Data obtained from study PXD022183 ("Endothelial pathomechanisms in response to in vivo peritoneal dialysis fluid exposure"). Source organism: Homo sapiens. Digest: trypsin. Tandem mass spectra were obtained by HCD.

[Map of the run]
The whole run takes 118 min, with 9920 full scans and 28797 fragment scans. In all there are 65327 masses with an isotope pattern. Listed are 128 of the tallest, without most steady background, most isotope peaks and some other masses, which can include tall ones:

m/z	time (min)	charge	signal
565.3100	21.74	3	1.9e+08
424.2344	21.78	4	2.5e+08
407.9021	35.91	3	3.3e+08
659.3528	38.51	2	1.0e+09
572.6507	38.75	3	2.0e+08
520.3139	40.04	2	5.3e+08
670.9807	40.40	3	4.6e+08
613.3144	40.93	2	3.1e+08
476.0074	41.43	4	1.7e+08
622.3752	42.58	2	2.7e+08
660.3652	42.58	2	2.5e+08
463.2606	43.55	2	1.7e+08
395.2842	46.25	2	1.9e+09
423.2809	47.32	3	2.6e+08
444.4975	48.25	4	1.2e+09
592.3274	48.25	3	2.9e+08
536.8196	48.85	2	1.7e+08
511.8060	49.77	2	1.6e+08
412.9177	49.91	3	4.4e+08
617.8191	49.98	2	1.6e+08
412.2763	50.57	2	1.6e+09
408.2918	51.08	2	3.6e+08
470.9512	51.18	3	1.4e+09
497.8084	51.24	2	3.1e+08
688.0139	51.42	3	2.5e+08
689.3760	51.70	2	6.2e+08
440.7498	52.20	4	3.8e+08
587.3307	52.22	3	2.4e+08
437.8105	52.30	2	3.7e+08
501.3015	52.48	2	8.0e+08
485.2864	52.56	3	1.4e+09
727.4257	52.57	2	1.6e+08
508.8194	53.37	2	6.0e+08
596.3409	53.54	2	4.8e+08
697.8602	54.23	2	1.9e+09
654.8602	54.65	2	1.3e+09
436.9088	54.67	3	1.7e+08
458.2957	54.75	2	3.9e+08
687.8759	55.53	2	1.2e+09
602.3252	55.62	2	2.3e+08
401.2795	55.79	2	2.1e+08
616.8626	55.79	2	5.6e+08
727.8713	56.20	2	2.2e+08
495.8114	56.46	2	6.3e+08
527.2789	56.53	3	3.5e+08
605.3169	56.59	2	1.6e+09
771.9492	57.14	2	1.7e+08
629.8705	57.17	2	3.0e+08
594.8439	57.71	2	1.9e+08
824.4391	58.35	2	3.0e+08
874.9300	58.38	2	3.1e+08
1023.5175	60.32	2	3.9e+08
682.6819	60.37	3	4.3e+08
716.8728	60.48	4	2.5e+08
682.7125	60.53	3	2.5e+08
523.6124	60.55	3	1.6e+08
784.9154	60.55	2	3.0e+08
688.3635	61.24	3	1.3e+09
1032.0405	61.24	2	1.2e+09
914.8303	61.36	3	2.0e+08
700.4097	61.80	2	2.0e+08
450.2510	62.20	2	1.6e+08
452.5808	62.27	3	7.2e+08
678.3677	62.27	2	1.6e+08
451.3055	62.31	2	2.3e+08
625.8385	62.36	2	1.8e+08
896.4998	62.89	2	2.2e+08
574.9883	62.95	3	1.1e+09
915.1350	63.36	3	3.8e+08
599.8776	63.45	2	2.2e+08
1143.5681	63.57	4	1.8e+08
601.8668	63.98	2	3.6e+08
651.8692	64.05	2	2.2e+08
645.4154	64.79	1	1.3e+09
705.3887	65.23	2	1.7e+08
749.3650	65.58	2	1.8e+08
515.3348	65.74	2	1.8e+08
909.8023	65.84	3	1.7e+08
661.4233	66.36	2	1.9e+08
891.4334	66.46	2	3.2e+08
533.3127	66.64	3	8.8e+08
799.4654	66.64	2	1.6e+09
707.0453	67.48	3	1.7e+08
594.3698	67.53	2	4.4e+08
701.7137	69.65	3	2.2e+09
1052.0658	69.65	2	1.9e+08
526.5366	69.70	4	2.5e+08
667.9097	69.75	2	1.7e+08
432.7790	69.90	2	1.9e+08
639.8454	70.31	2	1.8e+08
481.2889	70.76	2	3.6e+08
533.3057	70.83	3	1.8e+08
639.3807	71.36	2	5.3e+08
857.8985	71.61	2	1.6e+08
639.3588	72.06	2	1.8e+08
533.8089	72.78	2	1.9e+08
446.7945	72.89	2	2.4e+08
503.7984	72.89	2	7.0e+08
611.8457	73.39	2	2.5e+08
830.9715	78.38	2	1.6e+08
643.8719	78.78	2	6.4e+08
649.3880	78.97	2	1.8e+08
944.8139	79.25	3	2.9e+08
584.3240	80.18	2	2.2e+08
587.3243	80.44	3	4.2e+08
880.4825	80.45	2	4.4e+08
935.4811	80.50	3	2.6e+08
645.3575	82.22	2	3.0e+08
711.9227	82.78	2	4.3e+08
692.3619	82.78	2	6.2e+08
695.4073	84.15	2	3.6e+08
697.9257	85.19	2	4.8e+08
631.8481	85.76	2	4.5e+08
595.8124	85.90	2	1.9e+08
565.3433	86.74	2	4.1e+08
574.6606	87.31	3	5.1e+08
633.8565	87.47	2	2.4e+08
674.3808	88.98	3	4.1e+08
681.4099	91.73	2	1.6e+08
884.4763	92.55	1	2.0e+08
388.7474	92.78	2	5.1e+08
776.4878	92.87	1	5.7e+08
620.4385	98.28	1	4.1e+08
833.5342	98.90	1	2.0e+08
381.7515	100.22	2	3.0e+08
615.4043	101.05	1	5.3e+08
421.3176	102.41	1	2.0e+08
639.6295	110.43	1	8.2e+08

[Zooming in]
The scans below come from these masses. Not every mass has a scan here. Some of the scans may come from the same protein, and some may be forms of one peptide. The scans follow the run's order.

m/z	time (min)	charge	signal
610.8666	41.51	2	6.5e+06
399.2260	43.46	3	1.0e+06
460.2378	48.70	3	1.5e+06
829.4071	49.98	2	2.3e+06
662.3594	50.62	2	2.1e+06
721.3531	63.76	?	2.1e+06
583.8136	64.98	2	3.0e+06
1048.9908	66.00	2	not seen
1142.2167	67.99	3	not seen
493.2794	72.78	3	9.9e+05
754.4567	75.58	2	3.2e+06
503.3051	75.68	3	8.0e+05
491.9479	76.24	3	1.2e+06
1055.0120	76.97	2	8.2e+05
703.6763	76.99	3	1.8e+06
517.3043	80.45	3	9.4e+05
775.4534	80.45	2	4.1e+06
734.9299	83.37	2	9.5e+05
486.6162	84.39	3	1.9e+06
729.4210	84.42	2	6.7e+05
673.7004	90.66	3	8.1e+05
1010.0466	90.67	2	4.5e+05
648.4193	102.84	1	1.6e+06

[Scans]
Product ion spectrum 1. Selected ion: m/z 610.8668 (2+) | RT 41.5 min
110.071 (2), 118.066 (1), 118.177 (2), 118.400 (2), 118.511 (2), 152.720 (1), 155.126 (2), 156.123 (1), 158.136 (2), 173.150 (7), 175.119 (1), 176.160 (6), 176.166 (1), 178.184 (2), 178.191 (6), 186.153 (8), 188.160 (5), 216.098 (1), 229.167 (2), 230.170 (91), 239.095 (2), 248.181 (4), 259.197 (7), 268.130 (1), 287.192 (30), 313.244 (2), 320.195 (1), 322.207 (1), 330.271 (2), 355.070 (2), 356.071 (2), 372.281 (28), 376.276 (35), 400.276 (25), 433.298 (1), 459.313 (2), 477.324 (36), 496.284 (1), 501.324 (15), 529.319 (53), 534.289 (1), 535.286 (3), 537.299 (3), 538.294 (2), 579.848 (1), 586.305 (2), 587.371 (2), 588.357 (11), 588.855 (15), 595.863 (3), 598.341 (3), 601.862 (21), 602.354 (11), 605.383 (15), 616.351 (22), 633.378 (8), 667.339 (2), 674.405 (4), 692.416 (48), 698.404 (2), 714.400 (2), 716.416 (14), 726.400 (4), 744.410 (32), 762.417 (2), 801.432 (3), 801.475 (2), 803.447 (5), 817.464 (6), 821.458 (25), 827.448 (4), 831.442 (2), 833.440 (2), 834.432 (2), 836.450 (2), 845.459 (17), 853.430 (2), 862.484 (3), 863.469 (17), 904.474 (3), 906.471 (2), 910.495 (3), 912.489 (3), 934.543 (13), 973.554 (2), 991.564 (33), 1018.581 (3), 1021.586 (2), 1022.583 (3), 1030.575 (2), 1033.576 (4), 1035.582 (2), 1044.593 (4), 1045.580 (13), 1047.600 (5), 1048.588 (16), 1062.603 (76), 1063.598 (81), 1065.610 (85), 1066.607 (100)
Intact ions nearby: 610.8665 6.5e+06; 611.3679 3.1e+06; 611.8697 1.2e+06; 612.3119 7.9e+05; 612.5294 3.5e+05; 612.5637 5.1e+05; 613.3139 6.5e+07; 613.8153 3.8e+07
Peak identities: {"376.276": "y1 +K[+229.1629]", "477.324": "y2 +T", "605.383": "y3 +Q", "692.416": "y4 +S", "821.458": "y5 +E", "934.543": "y6 +L", "287.192": "b1 +[+229.1629]-G", "400.276": "b2 +L", "529.319": "b3 +E", "616.351": "b4 +S", "744.410": "b5 +Q", "845.459": "b6 +T", "459.313": "y2-H2O", "587.371": "y3-H2O", "588.357": "y3-NH3", "674.405": "y4-H2O", "803.447": "y5-H2O", "598.341": "b4-H2O", "726.400": "b5-H2O", "827.448": "b6-H2O", "259.197": "a1", "372.281": "a2", "501.324": "a3", "716.416": "a5", "817.464": "a6", "601.862": "precursor-H2O^2+", "602.354": "precursor-NH3^2+", "216.098": "int(SQ)", "230.170": "intact tag"}
Best candidate: [+229.1629]-GLESQTK[+229.1629] (very strong, 99%)
From: Complement C4-A (C4A, P0C0L4) (or a close relative)

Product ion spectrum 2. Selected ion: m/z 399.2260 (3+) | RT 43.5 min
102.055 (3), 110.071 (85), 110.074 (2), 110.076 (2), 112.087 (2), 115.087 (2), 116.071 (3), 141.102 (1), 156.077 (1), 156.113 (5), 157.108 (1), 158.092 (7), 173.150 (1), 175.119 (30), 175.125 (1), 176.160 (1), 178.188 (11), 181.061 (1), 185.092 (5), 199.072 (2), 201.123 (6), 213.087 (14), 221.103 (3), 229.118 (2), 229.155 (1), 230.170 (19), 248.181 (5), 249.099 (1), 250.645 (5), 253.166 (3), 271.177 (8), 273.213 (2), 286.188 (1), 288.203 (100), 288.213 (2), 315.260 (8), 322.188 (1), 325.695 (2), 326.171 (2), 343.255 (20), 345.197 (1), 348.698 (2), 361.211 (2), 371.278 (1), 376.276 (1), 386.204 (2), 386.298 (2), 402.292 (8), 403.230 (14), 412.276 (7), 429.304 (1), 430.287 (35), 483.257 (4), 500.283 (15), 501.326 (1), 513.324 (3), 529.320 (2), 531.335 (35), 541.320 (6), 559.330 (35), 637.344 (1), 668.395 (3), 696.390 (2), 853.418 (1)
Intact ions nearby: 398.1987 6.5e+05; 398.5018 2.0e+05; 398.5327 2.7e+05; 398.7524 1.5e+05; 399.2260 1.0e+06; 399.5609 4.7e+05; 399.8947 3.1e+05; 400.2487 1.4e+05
Peak identities: {"175.119": "y1 +R", "288.203": "y2 +I", "403.230": "y3 +D", "500.283": "y4 +P", "250.645": "y4^2+", "637.344": "y5 +H", "853.418": "y7 +SE", "343.255": "b1 +[+229.1629]-L", "430.287": "b2 +S", "559.330": "b3 +E", "696.390": "b4 +H", "348.698": "b4^2+", "157.108": "y1-H2O", "158.092": "y1-NH3", "271.177": "y2-NH3", "386.204": "y3-NH3", "483.257": "y4-NH3", "412.276": "b2-H2O", "541.320": "b3-H2O", "315.260": "a1", "402.292": "a2", "531.335": "a3", "668.395": "a4", "185.092": "int(PD-CO)", "201.123": "int(DI-CO)", "213.087": "int(PD)", "229.118": "int(DI)", "326.171": "int(PDI)", "102.055": "immonium E", "110.071": "immonium H", "112.087": "immonium R-NH3", "230.170": "intact tag"}
Best candidate: [+229.1629]-LSEHPDIR (very strong, 99%)
From: Mitochondrial 10-formyltetrahydrofolate dehydrogenase (ALDH1L2, Q3SY69)

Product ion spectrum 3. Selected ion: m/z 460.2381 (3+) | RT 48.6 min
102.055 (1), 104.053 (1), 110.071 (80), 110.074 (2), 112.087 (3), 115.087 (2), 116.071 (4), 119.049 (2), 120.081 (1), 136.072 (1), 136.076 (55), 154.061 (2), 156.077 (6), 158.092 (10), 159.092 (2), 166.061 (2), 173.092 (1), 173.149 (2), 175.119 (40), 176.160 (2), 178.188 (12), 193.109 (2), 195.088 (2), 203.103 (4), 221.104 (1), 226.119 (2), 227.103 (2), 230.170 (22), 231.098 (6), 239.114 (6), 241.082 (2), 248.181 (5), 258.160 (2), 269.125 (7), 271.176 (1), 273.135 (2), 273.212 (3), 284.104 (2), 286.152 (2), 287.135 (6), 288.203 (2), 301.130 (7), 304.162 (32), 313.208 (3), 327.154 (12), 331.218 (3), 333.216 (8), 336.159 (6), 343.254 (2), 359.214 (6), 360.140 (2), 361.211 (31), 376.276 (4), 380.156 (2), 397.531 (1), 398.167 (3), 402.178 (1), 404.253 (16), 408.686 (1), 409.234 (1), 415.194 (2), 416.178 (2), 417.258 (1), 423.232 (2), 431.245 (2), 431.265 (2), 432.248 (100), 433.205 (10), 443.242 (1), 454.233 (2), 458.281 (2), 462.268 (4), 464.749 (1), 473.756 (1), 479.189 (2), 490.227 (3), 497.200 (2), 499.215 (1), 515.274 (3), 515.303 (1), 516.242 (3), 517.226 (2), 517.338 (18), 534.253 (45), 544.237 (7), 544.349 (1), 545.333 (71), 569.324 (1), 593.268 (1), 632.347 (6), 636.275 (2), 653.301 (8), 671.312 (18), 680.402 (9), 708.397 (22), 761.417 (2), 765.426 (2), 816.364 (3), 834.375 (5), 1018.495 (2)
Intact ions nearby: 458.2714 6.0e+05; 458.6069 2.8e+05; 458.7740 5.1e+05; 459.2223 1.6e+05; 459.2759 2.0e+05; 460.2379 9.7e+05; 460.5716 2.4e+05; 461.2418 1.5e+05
Peak identities: {"175.119": "y1 +R", "304.162": "y2 +E", "433.205": "y3 +E", "534.253": "y4 +T", "671.312": "y5 +H", "336.159": "y5^2+", "834.375": "y6 +Y", "1018.495": "y8 +AL", "361.211": "b1 +[+229.1629]-M", "432.248": "b2 +A", "545.333": "b3 +L", "708.397": "b4 +Y", "423.232": "b5^2+ +H", "473.756": "b6^2+ +T", "158.092": "y1-NH3", "286.152": "y2-H2O", "287.135": "y2-NH3", "415.194": "y3-H2O", "416.178": "y3-NH3", "516.242": "y4-H2O", "517.226": "y4-NH3", "653.301": "y5-H2O", "327.154": "y5-H2O^2+", "816.364": "y6-H2O", "408.686": "y6-H2O^2+", "464.749": "b6-H2O^2+", "333.216": "a1", "404.253": "a2", "517.338": "a3", "680.402": "a4", "454.233": "precursor-H2O^3+", "203.103": "int(TE-CO)", "221.104": "int(HT-H2O)", "231.098": "int(TE)", "239.114": "int(HT)", "273.135": "int(YH-CO)", "301.130": "int(YH)", "360.140": "int(TEE)", "402.178": "int(YHT)", "497.200": "int(HTEE)", "102.055": "immonium E", "104.053": "immonium M", "110.071": "immonium H", "112.087": "immonium R-NH3", "136.076": "immonium Y", "230.170": "intact tag"}
Best candidate: [+229.1629]-MALYHTEER (very strong, 99%)
From: Inorganic pyrophosphatase 2, mitochondrial (PPA2, Q9H2U2)

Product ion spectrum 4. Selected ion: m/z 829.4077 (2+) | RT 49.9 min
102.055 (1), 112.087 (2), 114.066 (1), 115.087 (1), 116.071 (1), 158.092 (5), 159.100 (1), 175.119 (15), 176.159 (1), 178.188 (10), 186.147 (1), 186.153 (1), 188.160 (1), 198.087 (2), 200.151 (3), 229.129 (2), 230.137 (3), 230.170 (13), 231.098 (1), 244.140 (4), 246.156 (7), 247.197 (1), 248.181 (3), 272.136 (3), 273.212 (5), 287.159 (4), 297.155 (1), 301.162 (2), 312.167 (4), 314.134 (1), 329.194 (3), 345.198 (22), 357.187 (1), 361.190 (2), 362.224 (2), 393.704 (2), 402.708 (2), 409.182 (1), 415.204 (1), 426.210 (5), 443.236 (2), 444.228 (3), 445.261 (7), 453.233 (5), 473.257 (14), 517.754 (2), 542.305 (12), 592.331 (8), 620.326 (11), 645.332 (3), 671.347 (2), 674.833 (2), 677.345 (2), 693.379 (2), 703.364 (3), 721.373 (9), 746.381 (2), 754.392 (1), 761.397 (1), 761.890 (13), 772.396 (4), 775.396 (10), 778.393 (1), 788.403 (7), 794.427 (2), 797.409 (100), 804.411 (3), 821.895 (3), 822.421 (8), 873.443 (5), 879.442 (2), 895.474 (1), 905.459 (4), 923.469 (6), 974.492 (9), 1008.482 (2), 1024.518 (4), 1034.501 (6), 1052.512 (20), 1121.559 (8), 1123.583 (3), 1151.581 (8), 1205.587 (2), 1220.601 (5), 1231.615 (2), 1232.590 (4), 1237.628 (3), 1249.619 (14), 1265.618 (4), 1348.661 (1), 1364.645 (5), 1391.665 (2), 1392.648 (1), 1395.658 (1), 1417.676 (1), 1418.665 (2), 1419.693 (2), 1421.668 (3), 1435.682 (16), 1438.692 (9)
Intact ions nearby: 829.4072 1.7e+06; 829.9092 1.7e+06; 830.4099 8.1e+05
Peak identities: {"175.119": "y1 +R", "246.156": "y2 +A", "345.198": "b1 +[+229.1629]-D", "473.257": "b2 +Q", "620.326": "b3 +F", "721.373": "b4 +T", "822.421": "b5 +T", "923.469": "b6 +T", "1052.512": "b7 +E", "1151.581": "b8 +V", "1265.618": "b9 +N", "158.092": "y1-NH3", "229.129": "y2-NH3", "329.194": "y3-CH4SO", "443.236": "y4-CH4SO", "542.305": "y5-CH4SO", "671.347": "y6-CH4SO", "772.396": "y7-CH4SO", "873.443": "y8-CH4SO", "974.492": "y9-CH4SO", "1121.559": "y10-CH4SO", "1249.619": "y11-CH4SO", "703.364": "b4-H2O", "804.411": "b5-H2O", "905.459": "b6-H2O", "1034.501": "b7-H2O", "1348.661": "b10-CH4SO", "1419.693": "b11-CH4SO", "445.261": "a2", "592.331": "a3", "693.379": "a4", "794.427": "a5", "895.474": "a6", "1024.518": "a7", "1123.583": "a8", "1237.628": "a9", "797.409": "precursor-CH4SO^2+", "102.055": "immonium E", "112.087": "immonium R-NH3", "230.170": "intact tag"}
Best candidate: [+229.1629]-DQFTTTEVNM[+15.9949]AR (very strong, 99%)
From: Prefoldin subunit 3 (VBP1, P61758)

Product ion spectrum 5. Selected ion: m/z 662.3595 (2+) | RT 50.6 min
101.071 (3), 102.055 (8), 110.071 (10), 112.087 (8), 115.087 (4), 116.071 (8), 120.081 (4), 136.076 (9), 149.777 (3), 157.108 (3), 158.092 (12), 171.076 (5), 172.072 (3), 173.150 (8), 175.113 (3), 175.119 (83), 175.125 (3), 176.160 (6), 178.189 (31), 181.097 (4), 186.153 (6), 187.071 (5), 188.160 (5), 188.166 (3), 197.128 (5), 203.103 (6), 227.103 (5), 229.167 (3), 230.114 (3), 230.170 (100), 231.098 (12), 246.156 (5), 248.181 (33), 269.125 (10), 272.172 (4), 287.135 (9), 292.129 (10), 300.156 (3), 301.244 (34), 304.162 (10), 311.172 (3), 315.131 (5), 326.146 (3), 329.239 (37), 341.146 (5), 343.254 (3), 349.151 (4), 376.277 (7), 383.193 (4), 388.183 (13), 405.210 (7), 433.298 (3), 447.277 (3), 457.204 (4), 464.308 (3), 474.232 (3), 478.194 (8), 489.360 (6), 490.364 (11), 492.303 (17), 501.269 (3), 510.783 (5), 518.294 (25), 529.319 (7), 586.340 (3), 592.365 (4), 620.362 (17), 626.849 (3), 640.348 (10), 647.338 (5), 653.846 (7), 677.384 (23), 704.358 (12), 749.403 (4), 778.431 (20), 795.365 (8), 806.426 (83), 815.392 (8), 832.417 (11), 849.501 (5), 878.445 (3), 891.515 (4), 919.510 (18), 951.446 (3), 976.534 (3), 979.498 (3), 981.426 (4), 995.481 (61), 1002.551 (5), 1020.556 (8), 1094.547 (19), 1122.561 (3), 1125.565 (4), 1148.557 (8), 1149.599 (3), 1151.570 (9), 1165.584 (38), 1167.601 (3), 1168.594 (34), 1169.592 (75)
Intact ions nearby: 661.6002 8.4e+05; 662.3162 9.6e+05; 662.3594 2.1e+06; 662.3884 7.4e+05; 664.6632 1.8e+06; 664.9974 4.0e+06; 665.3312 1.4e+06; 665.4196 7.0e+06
Peak identities: {"175.119": "y1 +R", "304.162": "y2 +E", "405.210": "y3 +T", "518.294": "y4 +I", "647.338": "y5 +E", "704.358": "y6 +G", "832.417": "y7 +Q", "995.481": "y8 +Y", "329.239": "b1 +[+229.1629]-V", "492.303": "b2 +Y", "620.362": "b3 +Q", "677.384": "b4 +G", "806.426": "b5 +E", "919.510": "b6 +I", "1020.556": "b7 +T", "1149.599": "b8 +E", "157.108": "y1-H2O", "158.092": "y1-NH3", "287.135": "y2-NH3", "388.183": "y3-NH3", "501.269": "y4-NH3", "815.392": "y7-NH3", "1002.551": "b7-H2O", "301.244": "a1", "464.308": "a2", "592.365": "a3", "778.431": "a5", "891.515": "a6", "653.846": "precursor-NH3^2+", "187.071": "int(GE)", "203.103": "int(TE-CO)", "231.098": "int(TE)", "292.129": "int(YQ)", "300.156": "int(GEI)", "315.131": "int(QGE)", "349.151": "int(YQG)", "478.194": "int(YQGE)", "101.071": "immonium Q", "102.055": "immonium E", "112.087": "immonium R-NH3", "136.076": "immonium Y", "230.170": "intact tag"}
Best candidate: [+229.1629]-VYQGEITER (very strong, 99%)
From: Inter-alpha-trypsin inhibitor heavy chain H5 (ITIH5, Q86UX2)

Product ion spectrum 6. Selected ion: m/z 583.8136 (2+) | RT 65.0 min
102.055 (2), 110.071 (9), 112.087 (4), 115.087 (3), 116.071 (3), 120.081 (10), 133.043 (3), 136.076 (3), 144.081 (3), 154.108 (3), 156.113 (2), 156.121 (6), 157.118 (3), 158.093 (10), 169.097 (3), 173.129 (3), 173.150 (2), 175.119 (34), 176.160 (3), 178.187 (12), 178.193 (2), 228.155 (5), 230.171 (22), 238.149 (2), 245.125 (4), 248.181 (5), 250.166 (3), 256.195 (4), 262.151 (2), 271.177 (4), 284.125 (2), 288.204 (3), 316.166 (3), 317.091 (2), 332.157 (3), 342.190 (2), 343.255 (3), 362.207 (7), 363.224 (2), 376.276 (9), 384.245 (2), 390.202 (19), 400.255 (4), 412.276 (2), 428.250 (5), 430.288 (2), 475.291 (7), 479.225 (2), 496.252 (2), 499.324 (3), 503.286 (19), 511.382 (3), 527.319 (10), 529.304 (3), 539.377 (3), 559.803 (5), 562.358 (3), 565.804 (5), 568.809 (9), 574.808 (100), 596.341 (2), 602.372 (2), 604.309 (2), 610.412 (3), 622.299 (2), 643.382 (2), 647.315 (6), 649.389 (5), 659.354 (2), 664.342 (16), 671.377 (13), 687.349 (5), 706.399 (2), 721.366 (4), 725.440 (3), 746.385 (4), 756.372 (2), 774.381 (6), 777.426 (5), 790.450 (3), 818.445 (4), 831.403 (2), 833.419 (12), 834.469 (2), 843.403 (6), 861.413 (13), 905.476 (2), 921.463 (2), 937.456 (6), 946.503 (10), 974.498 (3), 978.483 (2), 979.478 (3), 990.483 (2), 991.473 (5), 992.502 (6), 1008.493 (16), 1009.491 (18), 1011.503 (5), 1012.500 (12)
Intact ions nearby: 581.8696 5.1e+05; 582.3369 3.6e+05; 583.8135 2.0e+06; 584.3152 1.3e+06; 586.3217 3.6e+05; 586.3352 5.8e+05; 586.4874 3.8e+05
Peak identities: {"175.119": "y1 +R", "262.151": "y2 +S", "496.252": "y4 +FS", "664.342": "y6 +PA", "777.426": "y7 +I", "390.202": "b1 +[+229.1629]-C[+57.0215]", "503.286": "b2 +I", "671.377": "b4 +PA", "818.445": "b5 +F", "905.476": "b6 +S", "992.502": "b7 +S", "158.093": "y1-NH3", "245.125": "y2-NH3", "332.157": "y3-NH3", "479.225": "y4-NH3", "647.315": "y6-NH3", "974.498": "b7-H2O", "362.207": "a1", "475.291": "a2", "643.382": "a4", "790.450": "a5", "574.808": "precursor-H2O^2+", "169.097": "int(PA)", "316.166": "int(PAF)", "112.087": "immonium R-NH3", "120.081": "immonium F", "133.043": "immonium C(cam)", "230.171": "intact tag"}
Best candidate: [+229.1629]-C[+57.0215]IPAFSSR (very strong, 98%)
From: Rho guanine nucleotide exchange factor 10-like protein (ARHGEF10L, Q9HCE6)

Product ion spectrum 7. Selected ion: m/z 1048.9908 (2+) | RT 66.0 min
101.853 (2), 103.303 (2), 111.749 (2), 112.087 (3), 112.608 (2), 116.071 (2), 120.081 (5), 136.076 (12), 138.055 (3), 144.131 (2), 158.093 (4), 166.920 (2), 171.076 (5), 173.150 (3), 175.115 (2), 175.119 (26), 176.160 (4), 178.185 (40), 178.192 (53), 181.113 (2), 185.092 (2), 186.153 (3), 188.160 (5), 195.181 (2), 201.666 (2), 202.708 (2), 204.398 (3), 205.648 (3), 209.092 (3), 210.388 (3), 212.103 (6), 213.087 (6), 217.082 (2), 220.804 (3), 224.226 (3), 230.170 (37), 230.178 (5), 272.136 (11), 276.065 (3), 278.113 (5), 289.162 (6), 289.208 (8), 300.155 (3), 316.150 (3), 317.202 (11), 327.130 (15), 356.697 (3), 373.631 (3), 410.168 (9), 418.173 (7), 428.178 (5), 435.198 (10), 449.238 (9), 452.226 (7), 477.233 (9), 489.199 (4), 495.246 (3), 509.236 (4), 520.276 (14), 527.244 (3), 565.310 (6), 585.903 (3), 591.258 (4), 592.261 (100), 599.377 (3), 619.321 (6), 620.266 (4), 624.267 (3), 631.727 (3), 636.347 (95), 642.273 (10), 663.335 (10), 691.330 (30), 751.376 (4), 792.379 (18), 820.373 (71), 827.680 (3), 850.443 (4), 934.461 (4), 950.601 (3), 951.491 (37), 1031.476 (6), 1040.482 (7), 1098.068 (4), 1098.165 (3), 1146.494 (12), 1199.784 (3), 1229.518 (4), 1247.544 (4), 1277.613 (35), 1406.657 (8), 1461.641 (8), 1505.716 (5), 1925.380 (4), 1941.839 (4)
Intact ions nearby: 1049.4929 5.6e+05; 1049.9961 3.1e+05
Peak identities: {"175.119": "y1 +R", "289.162": "y2 +N", "452.226": "y3 +Y", "565.310": "y4 +L", "636.347": "y5 +A", "751.376": "y6 +D", "850.443": "y7 +V", "951.491": "y8 +T", "1277.613": "y11 +PND", "1406.657": "y12 +E", "1505.716": "y13 +V", "317.202": "b1 +[+229.1629]-S", "477.233": "b2 +C[+57.0215]", "592.261": "b3 +D", "691.330": "b4 +V", "820.373": "b5 +E", "1031.476": "b7 +PN", "1146.494": "b8 +D", "1247.544": "b9 +T", "1461.641": "b11 +VD", "158.093": "y1-NH3", "272.136": "y2-NH3", "435.198": "y3-NH3", "619.321": "y5-NH3", "934.461": "y8-NH3", "289.208": "a1", "449.238": "a2", "663.335": "a4", "792.379": "a5", "1040.482": "precursor-NH3^2+", "212.103": "int(PN)", "217.082": "int(DT)", "276.065": "int(C[+57.0215]D)", "278.113": "int(YN)", "300.155": "int(DAL)", "316.150": "int(DTV)", "327.130": "int(PND)", "428.178": "int(PNDT)", "527.244": "int(PNDTV)", "642.273": "int(PNDTVD)", "112.087": "immonium R-NH3", "136.076": "immonium Y", "230.170": "intact tag"}
Best candidate: [+229.1629]-SC[+57.0215]DVEPNDTVDALYNR (very strong, 99%)
From: Mitochondrial 10-formyltetrahydrofolate dehydrogenase (ALDH1L2, Q3SY69)

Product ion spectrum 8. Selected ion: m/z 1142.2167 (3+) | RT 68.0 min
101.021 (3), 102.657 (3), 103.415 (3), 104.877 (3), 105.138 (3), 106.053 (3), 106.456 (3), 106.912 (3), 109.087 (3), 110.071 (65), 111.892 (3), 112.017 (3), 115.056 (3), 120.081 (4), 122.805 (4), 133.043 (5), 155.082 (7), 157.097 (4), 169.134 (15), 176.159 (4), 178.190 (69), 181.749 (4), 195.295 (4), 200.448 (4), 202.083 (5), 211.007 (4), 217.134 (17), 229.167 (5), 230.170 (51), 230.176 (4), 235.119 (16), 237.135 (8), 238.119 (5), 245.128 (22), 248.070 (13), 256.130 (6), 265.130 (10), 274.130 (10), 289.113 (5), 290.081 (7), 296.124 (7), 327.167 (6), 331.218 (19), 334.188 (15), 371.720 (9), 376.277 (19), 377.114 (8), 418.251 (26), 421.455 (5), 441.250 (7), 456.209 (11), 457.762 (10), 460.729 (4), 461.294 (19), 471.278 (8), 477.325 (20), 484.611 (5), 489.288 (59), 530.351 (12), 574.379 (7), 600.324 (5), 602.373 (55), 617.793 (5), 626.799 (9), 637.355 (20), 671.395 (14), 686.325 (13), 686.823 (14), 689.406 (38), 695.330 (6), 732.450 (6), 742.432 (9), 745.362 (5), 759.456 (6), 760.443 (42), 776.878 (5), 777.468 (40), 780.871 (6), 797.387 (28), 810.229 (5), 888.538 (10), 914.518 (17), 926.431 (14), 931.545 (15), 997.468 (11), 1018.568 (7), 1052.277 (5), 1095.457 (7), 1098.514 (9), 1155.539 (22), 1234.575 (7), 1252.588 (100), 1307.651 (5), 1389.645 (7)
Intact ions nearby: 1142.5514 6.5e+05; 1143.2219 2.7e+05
Peak identities: none made
Best candidate: not identified

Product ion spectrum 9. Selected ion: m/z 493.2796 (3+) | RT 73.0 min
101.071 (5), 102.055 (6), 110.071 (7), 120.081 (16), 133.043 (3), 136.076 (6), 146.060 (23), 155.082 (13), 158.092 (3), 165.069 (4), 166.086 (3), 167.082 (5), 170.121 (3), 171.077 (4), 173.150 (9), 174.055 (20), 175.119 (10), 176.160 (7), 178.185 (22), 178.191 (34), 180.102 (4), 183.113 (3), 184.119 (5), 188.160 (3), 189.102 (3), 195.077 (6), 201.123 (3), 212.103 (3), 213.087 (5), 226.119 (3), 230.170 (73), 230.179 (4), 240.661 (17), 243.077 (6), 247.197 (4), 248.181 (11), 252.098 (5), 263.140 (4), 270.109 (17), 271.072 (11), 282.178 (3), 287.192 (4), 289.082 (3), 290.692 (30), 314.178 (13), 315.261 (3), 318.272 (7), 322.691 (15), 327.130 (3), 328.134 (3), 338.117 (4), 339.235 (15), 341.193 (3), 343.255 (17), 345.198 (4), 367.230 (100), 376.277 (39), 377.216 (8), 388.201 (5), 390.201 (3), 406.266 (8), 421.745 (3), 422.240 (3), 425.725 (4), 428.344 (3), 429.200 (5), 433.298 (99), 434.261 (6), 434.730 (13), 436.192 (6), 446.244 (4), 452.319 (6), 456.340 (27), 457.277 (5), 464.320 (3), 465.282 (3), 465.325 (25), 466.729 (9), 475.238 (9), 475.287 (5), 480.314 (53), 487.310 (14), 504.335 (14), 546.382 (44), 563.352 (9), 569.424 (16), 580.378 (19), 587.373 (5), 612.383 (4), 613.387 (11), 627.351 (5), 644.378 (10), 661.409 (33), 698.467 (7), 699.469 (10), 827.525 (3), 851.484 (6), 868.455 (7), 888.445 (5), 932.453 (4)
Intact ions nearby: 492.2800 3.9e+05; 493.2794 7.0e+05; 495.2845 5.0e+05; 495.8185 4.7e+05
Peak identities: {"376.277": "y1 +K[+229.1629]", "433.298": "y2 +G", "546.382": "y3 +L", "661.409": "y4 +D", "851.484": "y5 +W[+3.9949]", "367.230": "b1 +[+229.1629]-H", "184.119": "b1^2+", "480.314": "b2 +L", "240.661": "b2^2+", "627.351": "b3 +M[+15.9949]", "314.178": "b3^2+", "932.453": "b5 +W[+3.9949]D", "466.729": "b5^2+", "644.378": "y4-NH3", "322.691": "y4-NH3^2+", "563.352": "b3-CH4SO", "868.455": "b5-CH4SO", "339.235": "a1", "452.319": "a2", "110.071": "immonium H", "230.170": "intact tag"}
Best candidate: [+229.1629]-HLM[+15.9949]W[+3.9949]DLGK[+229.1629] (strong, 90%)
From: Succinate dehydrogenase cytochrome b560 subunit, mitochondrial (SDHC, Q99643)

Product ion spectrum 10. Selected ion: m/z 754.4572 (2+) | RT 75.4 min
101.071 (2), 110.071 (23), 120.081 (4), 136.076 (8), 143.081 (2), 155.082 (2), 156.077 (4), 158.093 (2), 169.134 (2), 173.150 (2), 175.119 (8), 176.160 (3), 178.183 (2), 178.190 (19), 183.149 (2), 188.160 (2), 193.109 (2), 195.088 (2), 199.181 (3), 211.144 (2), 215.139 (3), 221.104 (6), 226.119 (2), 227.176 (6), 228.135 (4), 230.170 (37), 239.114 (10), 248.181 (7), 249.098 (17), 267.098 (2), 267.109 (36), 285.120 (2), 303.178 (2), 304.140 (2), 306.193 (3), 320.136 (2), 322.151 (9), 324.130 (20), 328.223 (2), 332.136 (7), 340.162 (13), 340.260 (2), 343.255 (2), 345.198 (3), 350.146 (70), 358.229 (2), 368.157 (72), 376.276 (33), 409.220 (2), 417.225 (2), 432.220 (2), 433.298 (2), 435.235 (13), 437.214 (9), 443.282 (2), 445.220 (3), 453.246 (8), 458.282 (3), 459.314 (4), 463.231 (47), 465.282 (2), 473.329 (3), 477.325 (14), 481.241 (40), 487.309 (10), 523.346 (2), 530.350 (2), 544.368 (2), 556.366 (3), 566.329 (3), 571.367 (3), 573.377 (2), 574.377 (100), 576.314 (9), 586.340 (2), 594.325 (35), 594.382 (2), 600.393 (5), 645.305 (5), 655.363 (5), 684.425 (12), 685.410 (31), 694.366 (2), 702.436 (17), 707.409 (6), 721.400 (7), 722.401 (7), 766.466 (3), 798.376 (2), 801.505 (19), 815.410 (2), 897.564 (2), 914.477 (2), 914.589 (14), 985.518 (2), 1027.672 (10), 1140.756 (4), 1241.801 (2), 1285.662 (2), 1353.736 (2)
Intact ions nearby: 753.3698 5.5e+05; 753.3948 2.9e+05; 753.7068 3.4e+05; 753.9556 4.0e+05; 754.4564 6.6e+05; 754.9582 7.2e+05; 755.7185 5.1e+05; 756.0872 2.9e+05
Peak identities: {"376.276": "y1 +K[+229.1629]", "477.325": "y2 +T", "574.377": "y3 +P", "702.436": "y4 +Q", "801.505": "y5 +V", "914.589": "y6 +L", "1027.672": "y7 +L", "1140.756": "y8 +I", "1241.801": "y9 +T", "267.109": "b2 +[+42.0106]-SH", "368.157": "b3 +T", "481.241": "b4 +I", "594.325": "b5 +L", "707.409": "b6 +L", "459.314": "y2-H2O", "556.366": "y3-H2O", "684.425": "y4-H2O", "685.410": "y4-NH3", "897.564": "y6-NH3", "249.098": "b2-H2O", "350.146": "b3-H2O", "463.231": "b4-H2O", "576.314": "b5-H2O", "239.114": "a2", "340.162": "a3", "453.246": "a4", "566.329": "a5", "199.181": "int(IL-CO)", "215.139": "int(TI)", "226.119": "int(QP)", "227.176": "int(IL)", "228.135": "int(VQ)", "328.223": "int(TIL)", "340.260": "int(ILL)", "465.282": "int(HTIL)", "101.071": "immonium Q", "110.071": "immonium H", "230.170": "intact tag"}
Best candidate: [+42.0106]-SHTILLVQPTK[+229.1629] (very strong, 99%)
From: Enhancer of rudimentary homolog (ERH, P84090)

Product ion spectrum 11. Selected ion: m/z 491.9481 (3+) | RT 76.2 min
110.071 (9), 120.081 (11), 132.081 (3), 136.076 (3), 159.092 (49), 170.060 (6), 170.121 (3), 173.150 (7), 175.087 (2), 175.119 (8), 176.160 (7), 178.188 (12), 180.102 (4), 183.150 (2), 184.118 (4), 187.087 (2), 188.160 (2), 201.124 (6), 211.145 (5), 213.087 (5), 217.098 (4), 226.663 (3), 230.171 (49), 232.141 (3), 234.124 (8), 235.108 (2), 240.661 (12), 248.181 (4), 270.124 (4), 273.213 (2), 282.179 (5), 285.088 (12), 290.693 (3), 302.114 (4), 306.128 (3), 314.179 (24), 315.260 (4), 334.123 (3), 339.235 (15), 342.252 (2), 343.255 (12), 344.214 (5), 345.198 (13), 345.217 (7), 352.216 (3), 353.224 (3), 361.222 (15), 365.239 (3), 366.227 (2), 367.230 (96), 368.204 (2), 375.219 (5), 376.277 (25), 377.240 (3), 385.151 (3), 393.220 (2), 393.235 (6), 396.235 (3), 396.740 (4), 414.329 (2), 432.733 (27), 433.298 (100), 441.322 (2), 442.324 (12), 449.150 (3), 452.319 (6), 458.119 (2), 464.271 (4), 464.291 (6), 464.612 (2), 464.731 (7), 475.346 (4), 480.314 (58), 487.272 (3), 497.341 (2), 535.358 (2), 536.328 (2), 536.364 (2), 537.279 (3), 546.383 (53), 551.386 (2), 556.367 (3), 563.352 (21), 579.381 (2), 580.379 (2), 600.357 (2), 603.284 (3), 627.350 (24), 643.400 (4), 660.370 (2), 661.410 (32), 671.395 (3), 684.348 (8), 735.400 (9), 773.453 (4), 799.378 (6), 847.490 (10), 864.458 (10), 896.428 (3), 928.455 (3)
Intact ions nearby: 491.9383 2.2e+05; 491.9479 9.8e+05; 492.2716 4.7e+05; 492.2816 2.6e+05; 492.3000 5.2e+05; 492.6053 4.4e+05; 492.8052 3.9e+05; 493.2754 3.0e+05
Compared with scan 9, this peptide measures about 3.99 Da lighter. Recurring here: that scan's b2, b2^2+, b3, b3^2+, y1, y2, y3 and y4. Shifted by that mass, divided by the ion's charge: that scan's b5 to 928.455, b5^2+ to 464.731, y5 to 847.490.
Peak identities: {"376.277": "y1 +K[+229.1629]", "433.298": "y2 +G", "546.383": "y3 +L", "661.410": "y4 +D", "847.490": "y5 +W", "367.230": "b1 +[+229.1629]-H", "184.118": "b1^2+", "480.314": "b2 +L", "240.661": "b2^2+", "627.350": "b3 +M[+15.9949]", "314.179": "b3^2+", "928.455": "b5 +WD", "464.731": "b5^2+", "643.400": "y4-H2O", "563.352": "b3-CH4SO", "864.458": "b5-CH4SO", "339.235": "a1", "452.319": "a2", "302.114": "int(WD)", "306.128": "int(M[+15.9949]W-CO)", "334.123": "int(M[+15.9949]W)", "449.150": "int(M[+15.9949]WD)", "110.071": "immonium H", "159.092": "immonium W", "230.171": "intact tag"}
Best candidate: [+229.1629]-HLM[+15.9949]WDLGK[+229.1629] (very strong, 99%)
From: Succinate dehydrogenase cytochrome b560 subunit, mitochondrial (SDHC, Q99643)

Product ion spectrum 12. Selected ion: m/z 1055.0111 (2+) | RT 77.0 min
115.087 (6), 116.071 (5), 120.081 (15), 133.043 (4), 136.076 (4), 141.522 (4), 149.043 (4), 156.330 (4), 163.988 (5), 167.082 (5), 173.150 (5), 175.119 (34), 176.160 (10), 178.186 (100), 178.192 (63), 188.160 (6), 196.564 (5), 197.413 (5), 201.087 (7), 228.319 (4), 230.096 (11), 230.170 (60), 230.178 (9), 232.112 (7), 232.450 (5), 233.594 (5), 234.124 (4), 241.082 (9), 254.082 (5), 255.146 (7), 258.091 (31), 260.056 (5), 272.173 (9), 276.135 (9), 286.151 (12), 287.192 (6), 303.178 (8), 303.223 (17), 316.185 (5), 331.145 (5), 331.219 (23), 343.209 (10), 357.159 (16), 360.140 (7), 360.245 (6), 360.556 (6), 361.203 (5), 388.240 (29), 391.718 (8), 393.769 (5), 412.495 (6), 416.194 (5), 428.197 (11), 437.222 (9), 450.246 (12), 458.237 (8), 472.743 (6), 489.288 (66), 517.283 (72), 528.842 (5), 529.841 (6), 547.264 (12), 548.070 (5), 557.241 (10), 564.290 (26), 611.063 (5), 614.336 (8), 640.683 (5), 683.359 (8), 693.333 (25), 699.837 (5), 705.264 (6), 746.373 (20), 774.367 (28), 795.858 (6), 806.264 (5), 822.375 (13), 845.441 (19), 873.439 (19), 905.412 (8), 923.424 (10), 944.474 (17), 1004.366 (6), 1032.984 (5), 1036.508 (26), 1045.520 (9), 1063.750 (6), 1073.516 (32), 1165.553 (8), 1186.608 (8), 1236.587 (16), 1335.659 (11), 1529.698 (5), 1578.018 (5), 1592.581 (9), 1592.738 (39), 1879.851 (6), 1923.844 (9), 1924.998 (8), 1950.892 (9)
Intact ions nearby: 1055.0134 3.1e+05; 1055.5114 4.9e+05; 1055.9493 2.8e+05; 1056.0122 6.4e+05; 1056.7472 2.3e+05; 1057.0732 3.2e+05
Peak identities: {"175.119": "y1 +R", "303.178": "y2 +Q", "450.246": "y3 +F", "564.290": "y4 +N", "693.333": "y5 +E", "822.375": "y6 +E", "923.424": "y7 +T", "1036.508": "y8 +L", "1165.553": "y9 +E", "1236.587": "y10 +A", "1335.659": "y11 +V", "1592.738": "y13 +PC[+57.0215]", "331.219": "b1 +[+229.1629]-T", "388.240": "b2 +G", "517.283": "b3 +E", "614.336": "b4 +P", "774.367": "b5 +C[+57.0215]", "873.439": "b6 +V", "944.474": "b7 +A", "1073.516": "b8 +E", "1186.608": "b9 +L", "286.151": "y2-NH3", "547.264": "y4-NH3", "905.412": "y7-H2O", "303.223": "a1", "360.245": "a2", "489.288": "a3", "746.373": "a5", "845.441": "a6", "1045.520": "a8", "201.087": "int(AE)", "230.096": "int(PC[+57.0215]-CO)", "258.091": "int(PC[+57.0215])", "276.135": "int(FQ)", "331.145": "int(C[+57.0215]VA)", "357.159": "int(PC[+57.0215]V)", "360.140": "int(TEE)", "428.197": "int(PC[+57.0215]VA)", "557.241": "int(PC[+57.0215]VAE)", "120.081": "immonium F", "133.043": "immonium C(cam)", "230.170": "intact tag"}
Best candidate: [+229.1629]-TGEPC[+57.0215]VAELTEENFQR (very strong, 99%)
From: ELKS/Rab6-interacting/CAST family member 1 (ERC1, Q8IUD2)

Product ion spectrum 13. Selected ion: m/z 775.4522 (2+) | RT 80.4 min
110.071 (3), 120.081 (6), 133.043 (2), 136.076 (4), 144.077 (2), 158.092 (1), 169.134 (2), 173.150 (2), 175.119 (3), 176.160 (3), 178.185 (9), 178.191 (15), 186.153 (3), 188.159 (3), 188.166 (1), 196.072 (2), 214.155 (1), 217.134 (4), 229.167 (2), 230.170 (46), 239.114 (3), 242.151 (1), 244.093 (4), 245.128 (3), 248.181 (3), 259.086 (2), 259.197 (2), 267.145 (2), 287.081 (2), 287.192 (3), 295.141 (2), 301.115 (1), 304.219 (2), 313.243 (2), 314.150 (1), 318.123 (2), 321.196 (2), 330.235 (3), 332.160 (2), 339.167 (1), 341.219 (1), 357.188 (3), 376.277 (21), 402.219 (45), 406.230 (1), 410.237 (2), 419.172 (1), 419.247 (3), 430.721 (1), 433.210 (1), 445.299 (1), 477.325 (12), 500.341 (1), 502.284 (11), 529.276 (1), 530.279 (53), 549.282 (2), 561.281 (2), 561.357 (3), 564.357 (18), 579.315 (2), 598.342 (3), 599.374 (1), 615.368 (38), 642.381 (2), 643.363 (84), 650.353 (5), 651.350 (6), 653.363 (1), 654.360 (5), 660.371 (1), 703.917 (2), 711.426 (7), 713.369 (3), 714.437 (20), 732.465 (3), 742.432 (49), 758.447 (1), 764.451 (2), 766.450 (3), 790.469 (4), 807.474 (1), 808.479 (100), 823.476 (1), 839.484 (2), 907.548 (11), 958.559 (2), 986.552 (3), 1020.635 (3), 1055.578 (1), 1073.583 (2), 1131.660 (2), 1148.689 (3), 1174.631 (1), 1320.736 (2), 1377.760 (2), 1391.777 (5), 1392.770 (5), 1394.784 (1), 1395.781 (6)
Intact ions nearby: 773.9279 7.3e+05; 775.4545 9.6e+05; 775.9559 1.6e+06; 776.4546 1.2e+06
Peak identities: {"376.277": "y1 +K[+229.1629]", "477.325": "y2 +T", "564.357": "y3 +S", "711.426": "y4 +F", "808.479": "y5 +P", "907.548": "y6 +V", "1020.635": "y7 +L", "1148.689": "y8 +Q", "287.192": "b1 +[+229.1629]-G", "402.219": "b2 +D", "530.279": "b3 +Q", "643.363": "b4 +L", "742.432": "b5 +V", "839.484": "b6 +P", "986.552": "b7 +F", "1073.583": "b8 +S", "1174.631": "b9 +T", "790.469": "y5-H2O", "1131.660": "y8-NH3", "1055.578": "b8-H2O", "259.197": "a1", "502.284": "a3", "615.368": "a4", "714.437": "a5", "958.559": "a7", "766.450": "precursor-H2O^2+", "214.155": "int(QL-CO)", "217.134": "int(PF-CO)", "242.151": "int(QL)", "244.093": "int(DQ)", "245.128": "int(PF)", "314.150": "int(PFS-H2O)", "332.160": "int(PFS)", "341.219": "int(QLV)", "433.210": "int(PFST)", "120.081": "immonium F", "230.170": "intact tag"}
Best candidate: [+229.1629]-GDQLVPFSTK[+229.1629] (very strong, 99%)
From: Transmembrane protein 43 (TMEM43, Q9BTV4)

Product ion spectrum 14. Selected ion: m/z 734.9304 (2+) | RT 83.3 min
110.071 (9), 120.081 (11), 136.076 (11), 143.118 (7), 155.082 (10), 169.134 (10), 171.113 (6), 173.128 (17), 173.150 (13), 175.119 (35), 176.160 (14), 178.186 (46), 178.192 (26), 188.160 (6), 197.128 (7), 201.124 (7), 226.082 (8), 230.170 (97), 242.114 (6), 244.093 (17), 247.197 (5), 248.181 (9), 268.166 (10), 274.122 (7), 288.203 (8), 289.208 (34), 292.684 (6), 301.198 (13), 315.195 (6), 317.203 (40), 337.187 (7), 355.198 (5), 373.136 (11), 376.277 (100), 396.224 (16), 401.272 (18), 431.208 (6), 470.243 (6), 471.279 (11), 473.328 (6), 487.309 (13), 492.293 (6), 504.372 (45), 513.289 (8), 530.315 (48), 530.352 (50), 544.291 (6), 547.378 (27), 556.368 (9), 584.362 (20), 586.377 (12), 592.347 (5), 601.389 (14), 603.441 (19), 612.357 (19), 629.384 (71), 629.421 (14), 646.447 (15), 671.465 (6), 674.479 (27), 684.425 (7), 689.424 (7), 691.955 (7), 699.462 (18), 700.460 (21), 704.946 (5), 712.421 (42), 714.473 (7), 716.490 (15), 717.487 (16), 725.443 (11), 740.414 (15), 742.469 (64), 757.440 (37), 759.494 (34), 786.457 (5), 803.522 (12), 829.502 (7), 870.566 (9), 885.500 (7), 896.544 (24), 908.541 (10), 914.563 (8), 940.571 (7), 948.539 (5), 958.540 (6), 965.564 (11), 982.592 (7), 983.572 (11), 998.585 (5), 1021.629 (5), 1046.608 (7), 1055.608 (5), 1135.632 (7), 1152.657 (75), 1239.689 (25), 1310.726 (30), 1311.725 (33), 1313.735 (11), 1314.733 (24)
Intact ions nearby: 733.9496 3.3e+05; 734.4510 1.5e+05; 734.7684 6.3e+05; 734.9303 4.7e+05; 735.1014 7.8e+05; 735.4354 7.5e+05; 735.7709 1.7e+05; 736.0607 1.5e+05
Peak identities: {"175.119": "y1 +R", "288.203": "y2 +L", "757.440": "y6", "885.500": "y7 +Q", "998.585": "y8 +L", "1055.608": "y9 +G", "1152.657": "y10 +P", "317.203": "b1 +[+229.1629]-S", "471.279": "b3 +PG", "584.362": "b4 +L", "712.421": "b5 +Q", "908.541": "b7 +PV", "1021.629": "b8 +L", "431.208": "y3-NH3", "544.291": "y4-NH3", "740.414": "y6-NH3", "1135.632": "y10-NH3", "289.208": "a1", "556.368": "a4", "684.425": "a5", "268.166": "int(PGL)", "396.224": "int(PGLQ)", "470.243": "int(PVLC[+57.0215])", "592.347": "int(PGLQPV)", "230.170": "intact tag"}
Best candidate: [+229.1629]-SPGLQPVLC[+57.0215]LR (very strong, 99%)
From: Rho guanine nucleotide exchange factor 10-like protein (ARHGEF10L, Q9HCE6)

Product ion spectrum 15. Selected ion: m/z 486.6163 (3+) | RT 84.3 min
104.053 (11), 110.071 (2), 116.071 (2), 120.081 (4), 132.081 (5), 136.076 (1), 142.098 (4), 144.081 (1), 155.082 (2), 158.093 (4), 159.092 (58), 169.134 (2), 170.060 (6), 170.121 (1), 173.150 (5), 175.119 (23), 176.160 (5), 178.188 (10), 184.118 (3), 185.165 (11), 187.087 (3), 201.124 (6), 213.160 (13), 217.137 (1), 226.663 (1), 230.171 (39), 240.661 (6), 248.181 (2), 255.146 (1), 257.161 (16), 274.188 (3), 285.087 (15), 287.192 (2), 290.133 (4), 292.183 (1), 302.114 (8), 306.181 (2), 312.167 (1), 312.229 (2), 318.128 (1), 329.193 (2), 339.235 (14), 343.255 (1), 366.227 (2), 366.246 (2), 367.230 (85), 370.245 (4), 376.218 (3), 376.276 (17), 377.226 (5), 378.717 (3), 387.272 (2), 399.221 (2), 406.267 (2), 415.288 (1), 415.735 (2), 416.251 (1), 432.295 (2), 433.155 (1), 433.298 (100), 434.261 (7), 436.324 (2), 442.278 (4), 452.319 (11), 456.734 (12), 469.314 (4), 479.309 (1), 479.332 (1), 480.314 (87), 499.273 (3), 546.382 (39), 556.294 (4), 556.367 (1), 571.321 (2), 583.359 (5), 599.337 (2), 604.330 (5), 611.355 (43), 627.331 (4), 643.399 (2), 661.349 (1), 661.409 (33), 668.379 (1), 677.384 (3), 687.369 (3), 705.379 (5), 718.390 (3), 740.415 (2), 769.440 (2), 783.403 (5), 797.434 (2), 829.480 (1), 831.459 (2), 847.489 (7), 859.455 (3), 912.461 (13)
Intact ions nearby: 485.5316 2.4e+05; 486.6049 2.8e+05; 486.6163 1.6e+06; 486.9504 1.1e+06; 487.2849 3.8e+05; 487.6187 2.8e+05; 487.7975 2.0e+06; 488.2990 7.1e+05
Compared with scan 11, the neutral mass is about 16.00 Da lighter. Recurring here: scan 11's b1^2+, b2, b2^2+, y1, y2, y3, y4 and y5. Moved by the same mass, divided by the ion's charge: scan 11's b3 to 611.355, b3^2+ to 306.181, b5 to 912.461, b5^2+ to 456.734.
Peak identities: {"376.276": "y1 +K[+229.1629]", "433.298": "y2 +G", "546.382": "y3 +L", "661.409": "y4 +D", "847.489": "y5 +W", "367.230": "b1 +[+229.1629]-H", "184.118": "b1^2+", "480.314": "b2 +L", "240.661": "b2^2+", "611.355": "b3 +M", "306.181": "b3^2+", "797.434": "b4 +W", "399.221": "b4^2+", "912.461": "b5 +D", "456.734": "b5^2+", "415.288": "y2-H2O", "643.399": "y4-H2O", "829.480": "y5-H2O", "415.735": "y5-NH3^2+", "339.235": "a1", "452.319": "a2", "583.359": "a3", "769.440": "a4", "290.133": "int(MW-CO)", "302.114": "int(WD)", "318.128": "int(MW)", "433.155": "int(MWD)", "104.053": "immonium M", "110.071": "immonium H", "159.092": "immonium W", "230.171": "intact tag"}
Best candidate: [+229.1629]-HLMWDLGK[+229.1629] (very strong, 99%)
From: Succinate dehydrogenase cytochrome b560 subunit, mitochondrial (SDHC, Q99643)

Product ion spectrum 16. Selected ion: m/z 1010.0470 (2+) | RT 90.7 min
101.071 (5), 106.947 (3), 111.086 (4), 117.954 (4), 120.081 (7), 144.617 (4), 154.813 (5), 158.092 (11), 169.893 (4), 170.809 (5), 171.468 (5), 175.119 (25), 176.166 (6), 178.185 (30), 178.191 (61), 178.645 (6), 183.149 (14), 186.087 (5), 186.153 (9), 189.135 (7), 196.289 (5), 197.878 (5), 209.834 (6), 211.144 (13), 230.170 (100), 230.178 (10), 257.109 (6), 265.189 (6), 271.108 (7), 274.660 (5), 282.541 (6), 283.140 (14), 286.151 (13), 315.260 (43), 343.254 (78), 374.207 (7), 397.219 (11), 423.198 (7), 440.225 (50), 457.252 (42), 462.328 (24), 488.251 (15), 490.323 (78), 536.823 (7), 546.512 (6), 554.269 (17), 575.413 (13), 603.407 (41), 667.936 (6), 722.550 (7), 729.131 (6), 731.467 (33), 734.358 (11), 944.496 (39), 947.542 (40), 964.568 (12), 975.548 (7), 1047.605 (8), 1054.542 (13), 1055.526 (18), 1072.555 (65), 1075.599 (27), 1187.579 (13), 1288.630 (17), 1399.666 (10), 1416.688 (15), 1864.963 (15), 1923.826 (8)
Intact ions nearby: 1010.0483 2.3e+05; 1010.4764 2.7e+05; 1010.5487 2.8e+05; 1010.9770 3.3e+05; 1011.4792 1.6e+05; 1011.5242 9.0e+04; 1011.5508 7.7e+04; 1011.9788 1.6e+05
Peak identities: {"175.119": "y1 +R", "457.252": "y4 +PGQ", "734.358": "y6 +YN", "944.496": "y8 +PI", "1072.555": "y9 +Q", "1187.579": "y10 +D", "1288.630": "y11 +T", "1416.688": "y12 +Q", "343.254": "b1 +[+229.1629]-L", "490.323": "b2 +F", "603.407": "b3 +L", "731.467": "b4 +Q", "947.542": "b6 +TD", "1075.599": "b7 +Q", "158.092": "y1-NH3", "286.151": "y2-NH3", "440.225": "y4-NH3", "554.269": "y5-NH3", "1055.526": "y9-NH3", "1399.666": "y12-NH3", "315.260": "a1", "462.328": "a2", "575.413": "a3", "1047.605": "a7", "183.149": "int(PI-CO)", "186.087": "int(GQ)", "211.144": "int(PI)", "283.140": "int(PGQ)", "374.207": "int(PIY)", "488.251": "int(PIYN)", "101.071": "immonium Q", "120.081": "immonium F", "230.170": "intact tag"}
Best candidate: [+229.1629]-LFLQTDQPIYNPGQR (very strong, 99%)
From: Complement C4-A (C4A, P0C0L4) (or a close relative)

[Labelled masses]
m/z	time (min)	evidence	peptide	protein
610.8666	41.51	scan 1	[+229.1629]-GLESQTK[+229.1629]	C4A (or a close relative)
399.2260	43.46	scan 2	[+229.1629]-LSEHPDIR	ALDH1L2
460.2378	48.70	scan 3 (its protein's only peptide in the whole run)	[+229.1629]-MALYHTEER	PPA2 (rests on one peptide)
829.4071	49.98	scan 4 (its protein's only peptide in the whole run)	[+229.1629]-DQFTTTEVNM[+15.9949]AR	VBP1 (rests on one peptide)
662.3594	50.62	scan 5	[+229.1629]-VYQGEITER	ITIH5
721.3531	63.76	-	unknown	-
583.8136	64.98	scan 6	[+229.1629]-C[+57.0215]IPAFSSR	ARHGEF10L
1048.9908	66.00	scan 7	[+229.1629]-SC[+57.0215]DVEPNDTVDALYNR	ALDH1L2
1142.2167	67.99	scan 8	unknown	-
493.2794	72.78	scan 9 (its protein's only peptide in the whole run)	[+229.1629]-HLM[+15.9949]W[+3.9949]DLGK[+229.1629]	SDHC (rests on one peptide)
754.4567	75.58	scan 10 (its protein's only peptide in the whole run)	[+42.0106]-SHTILLVQPTK[+229.1629]	ERH (rests on one peptide)
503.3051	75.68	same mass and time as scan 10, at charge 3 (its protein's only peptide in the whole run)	[+42.0106]-SHTILLVQPTK[+229.1629]	ERH (rests on one peptide)
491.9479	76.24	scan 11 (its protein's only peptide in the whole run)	[+229.1629]-HLM[+15.9949]WDLGK[+229.1629]	SDHC (rests on one peptide)
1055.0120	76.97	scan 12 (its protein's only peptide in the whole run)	[+229.1629]-TGEPC[+57.0215]VAELTEENFQR	ERC1 (rests on one peptide)
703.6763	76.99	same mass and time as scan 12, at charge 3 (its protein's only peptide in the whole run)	[+229.1629]-TGEPC[+57.0215]VAELTEENFQR	ERC1 (rests on one peptide)
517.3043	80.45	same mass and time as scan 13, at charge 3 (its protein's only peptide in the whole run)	[+229.1629]-GDQLVPFSTK[+229.1629]	TMEM43 (rests on one peptide)
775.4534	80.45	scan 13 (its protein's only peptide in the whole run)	[+229.1629]-GDQLVPFSTK[+229.1629]	TMEM43 (rests on one peptide)
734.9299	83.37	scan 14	[+229.1629]-SPGLQPVLC[+57.0215]LR	ARHGEF10L
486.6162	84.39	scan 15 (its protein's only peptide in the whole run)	[+229.1629]-HLMWDLGK[+229.1629]	SDHC (rests on one peptide)
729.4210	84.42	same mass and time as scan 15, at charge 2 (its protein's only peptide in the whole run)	[+229.1629]-HLMWDLGK[+229.1629]	SDHC (rests on one peptide)
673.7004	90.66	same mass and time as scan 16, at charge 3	[+229.1629]-LFLQTDQPIYNPGQR	C4A (or a close relative)
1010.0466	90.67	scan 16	[+229.1629]-LFLQTDQPIYNPGQR	C4A (or a close relative)
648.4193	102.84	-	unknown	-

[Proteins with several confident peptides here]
- Scans 1 and 16: 2 peptides of Complement C4-A (C4A, P0C0L4). These scans cover residues 141-155 and 298-304 of its 1744 residues. Each could also come from a close relative.
- Scans 2 and 7: 2 peptides of Mitochondrial 10-formyltetrahydrofolate dehydrogenase (ALDH1L2, Q3SY69). These scans cover residues 173-188 and 658-665 of its 923 residues.
- Scans 6 and 14: 2 peptides of Rho guanine nucleotide exchange factor 10-like protein (ARHGEF10L, Q9HCE6). These scans cover residues 786-793 and 921-931 of its 1279 residues.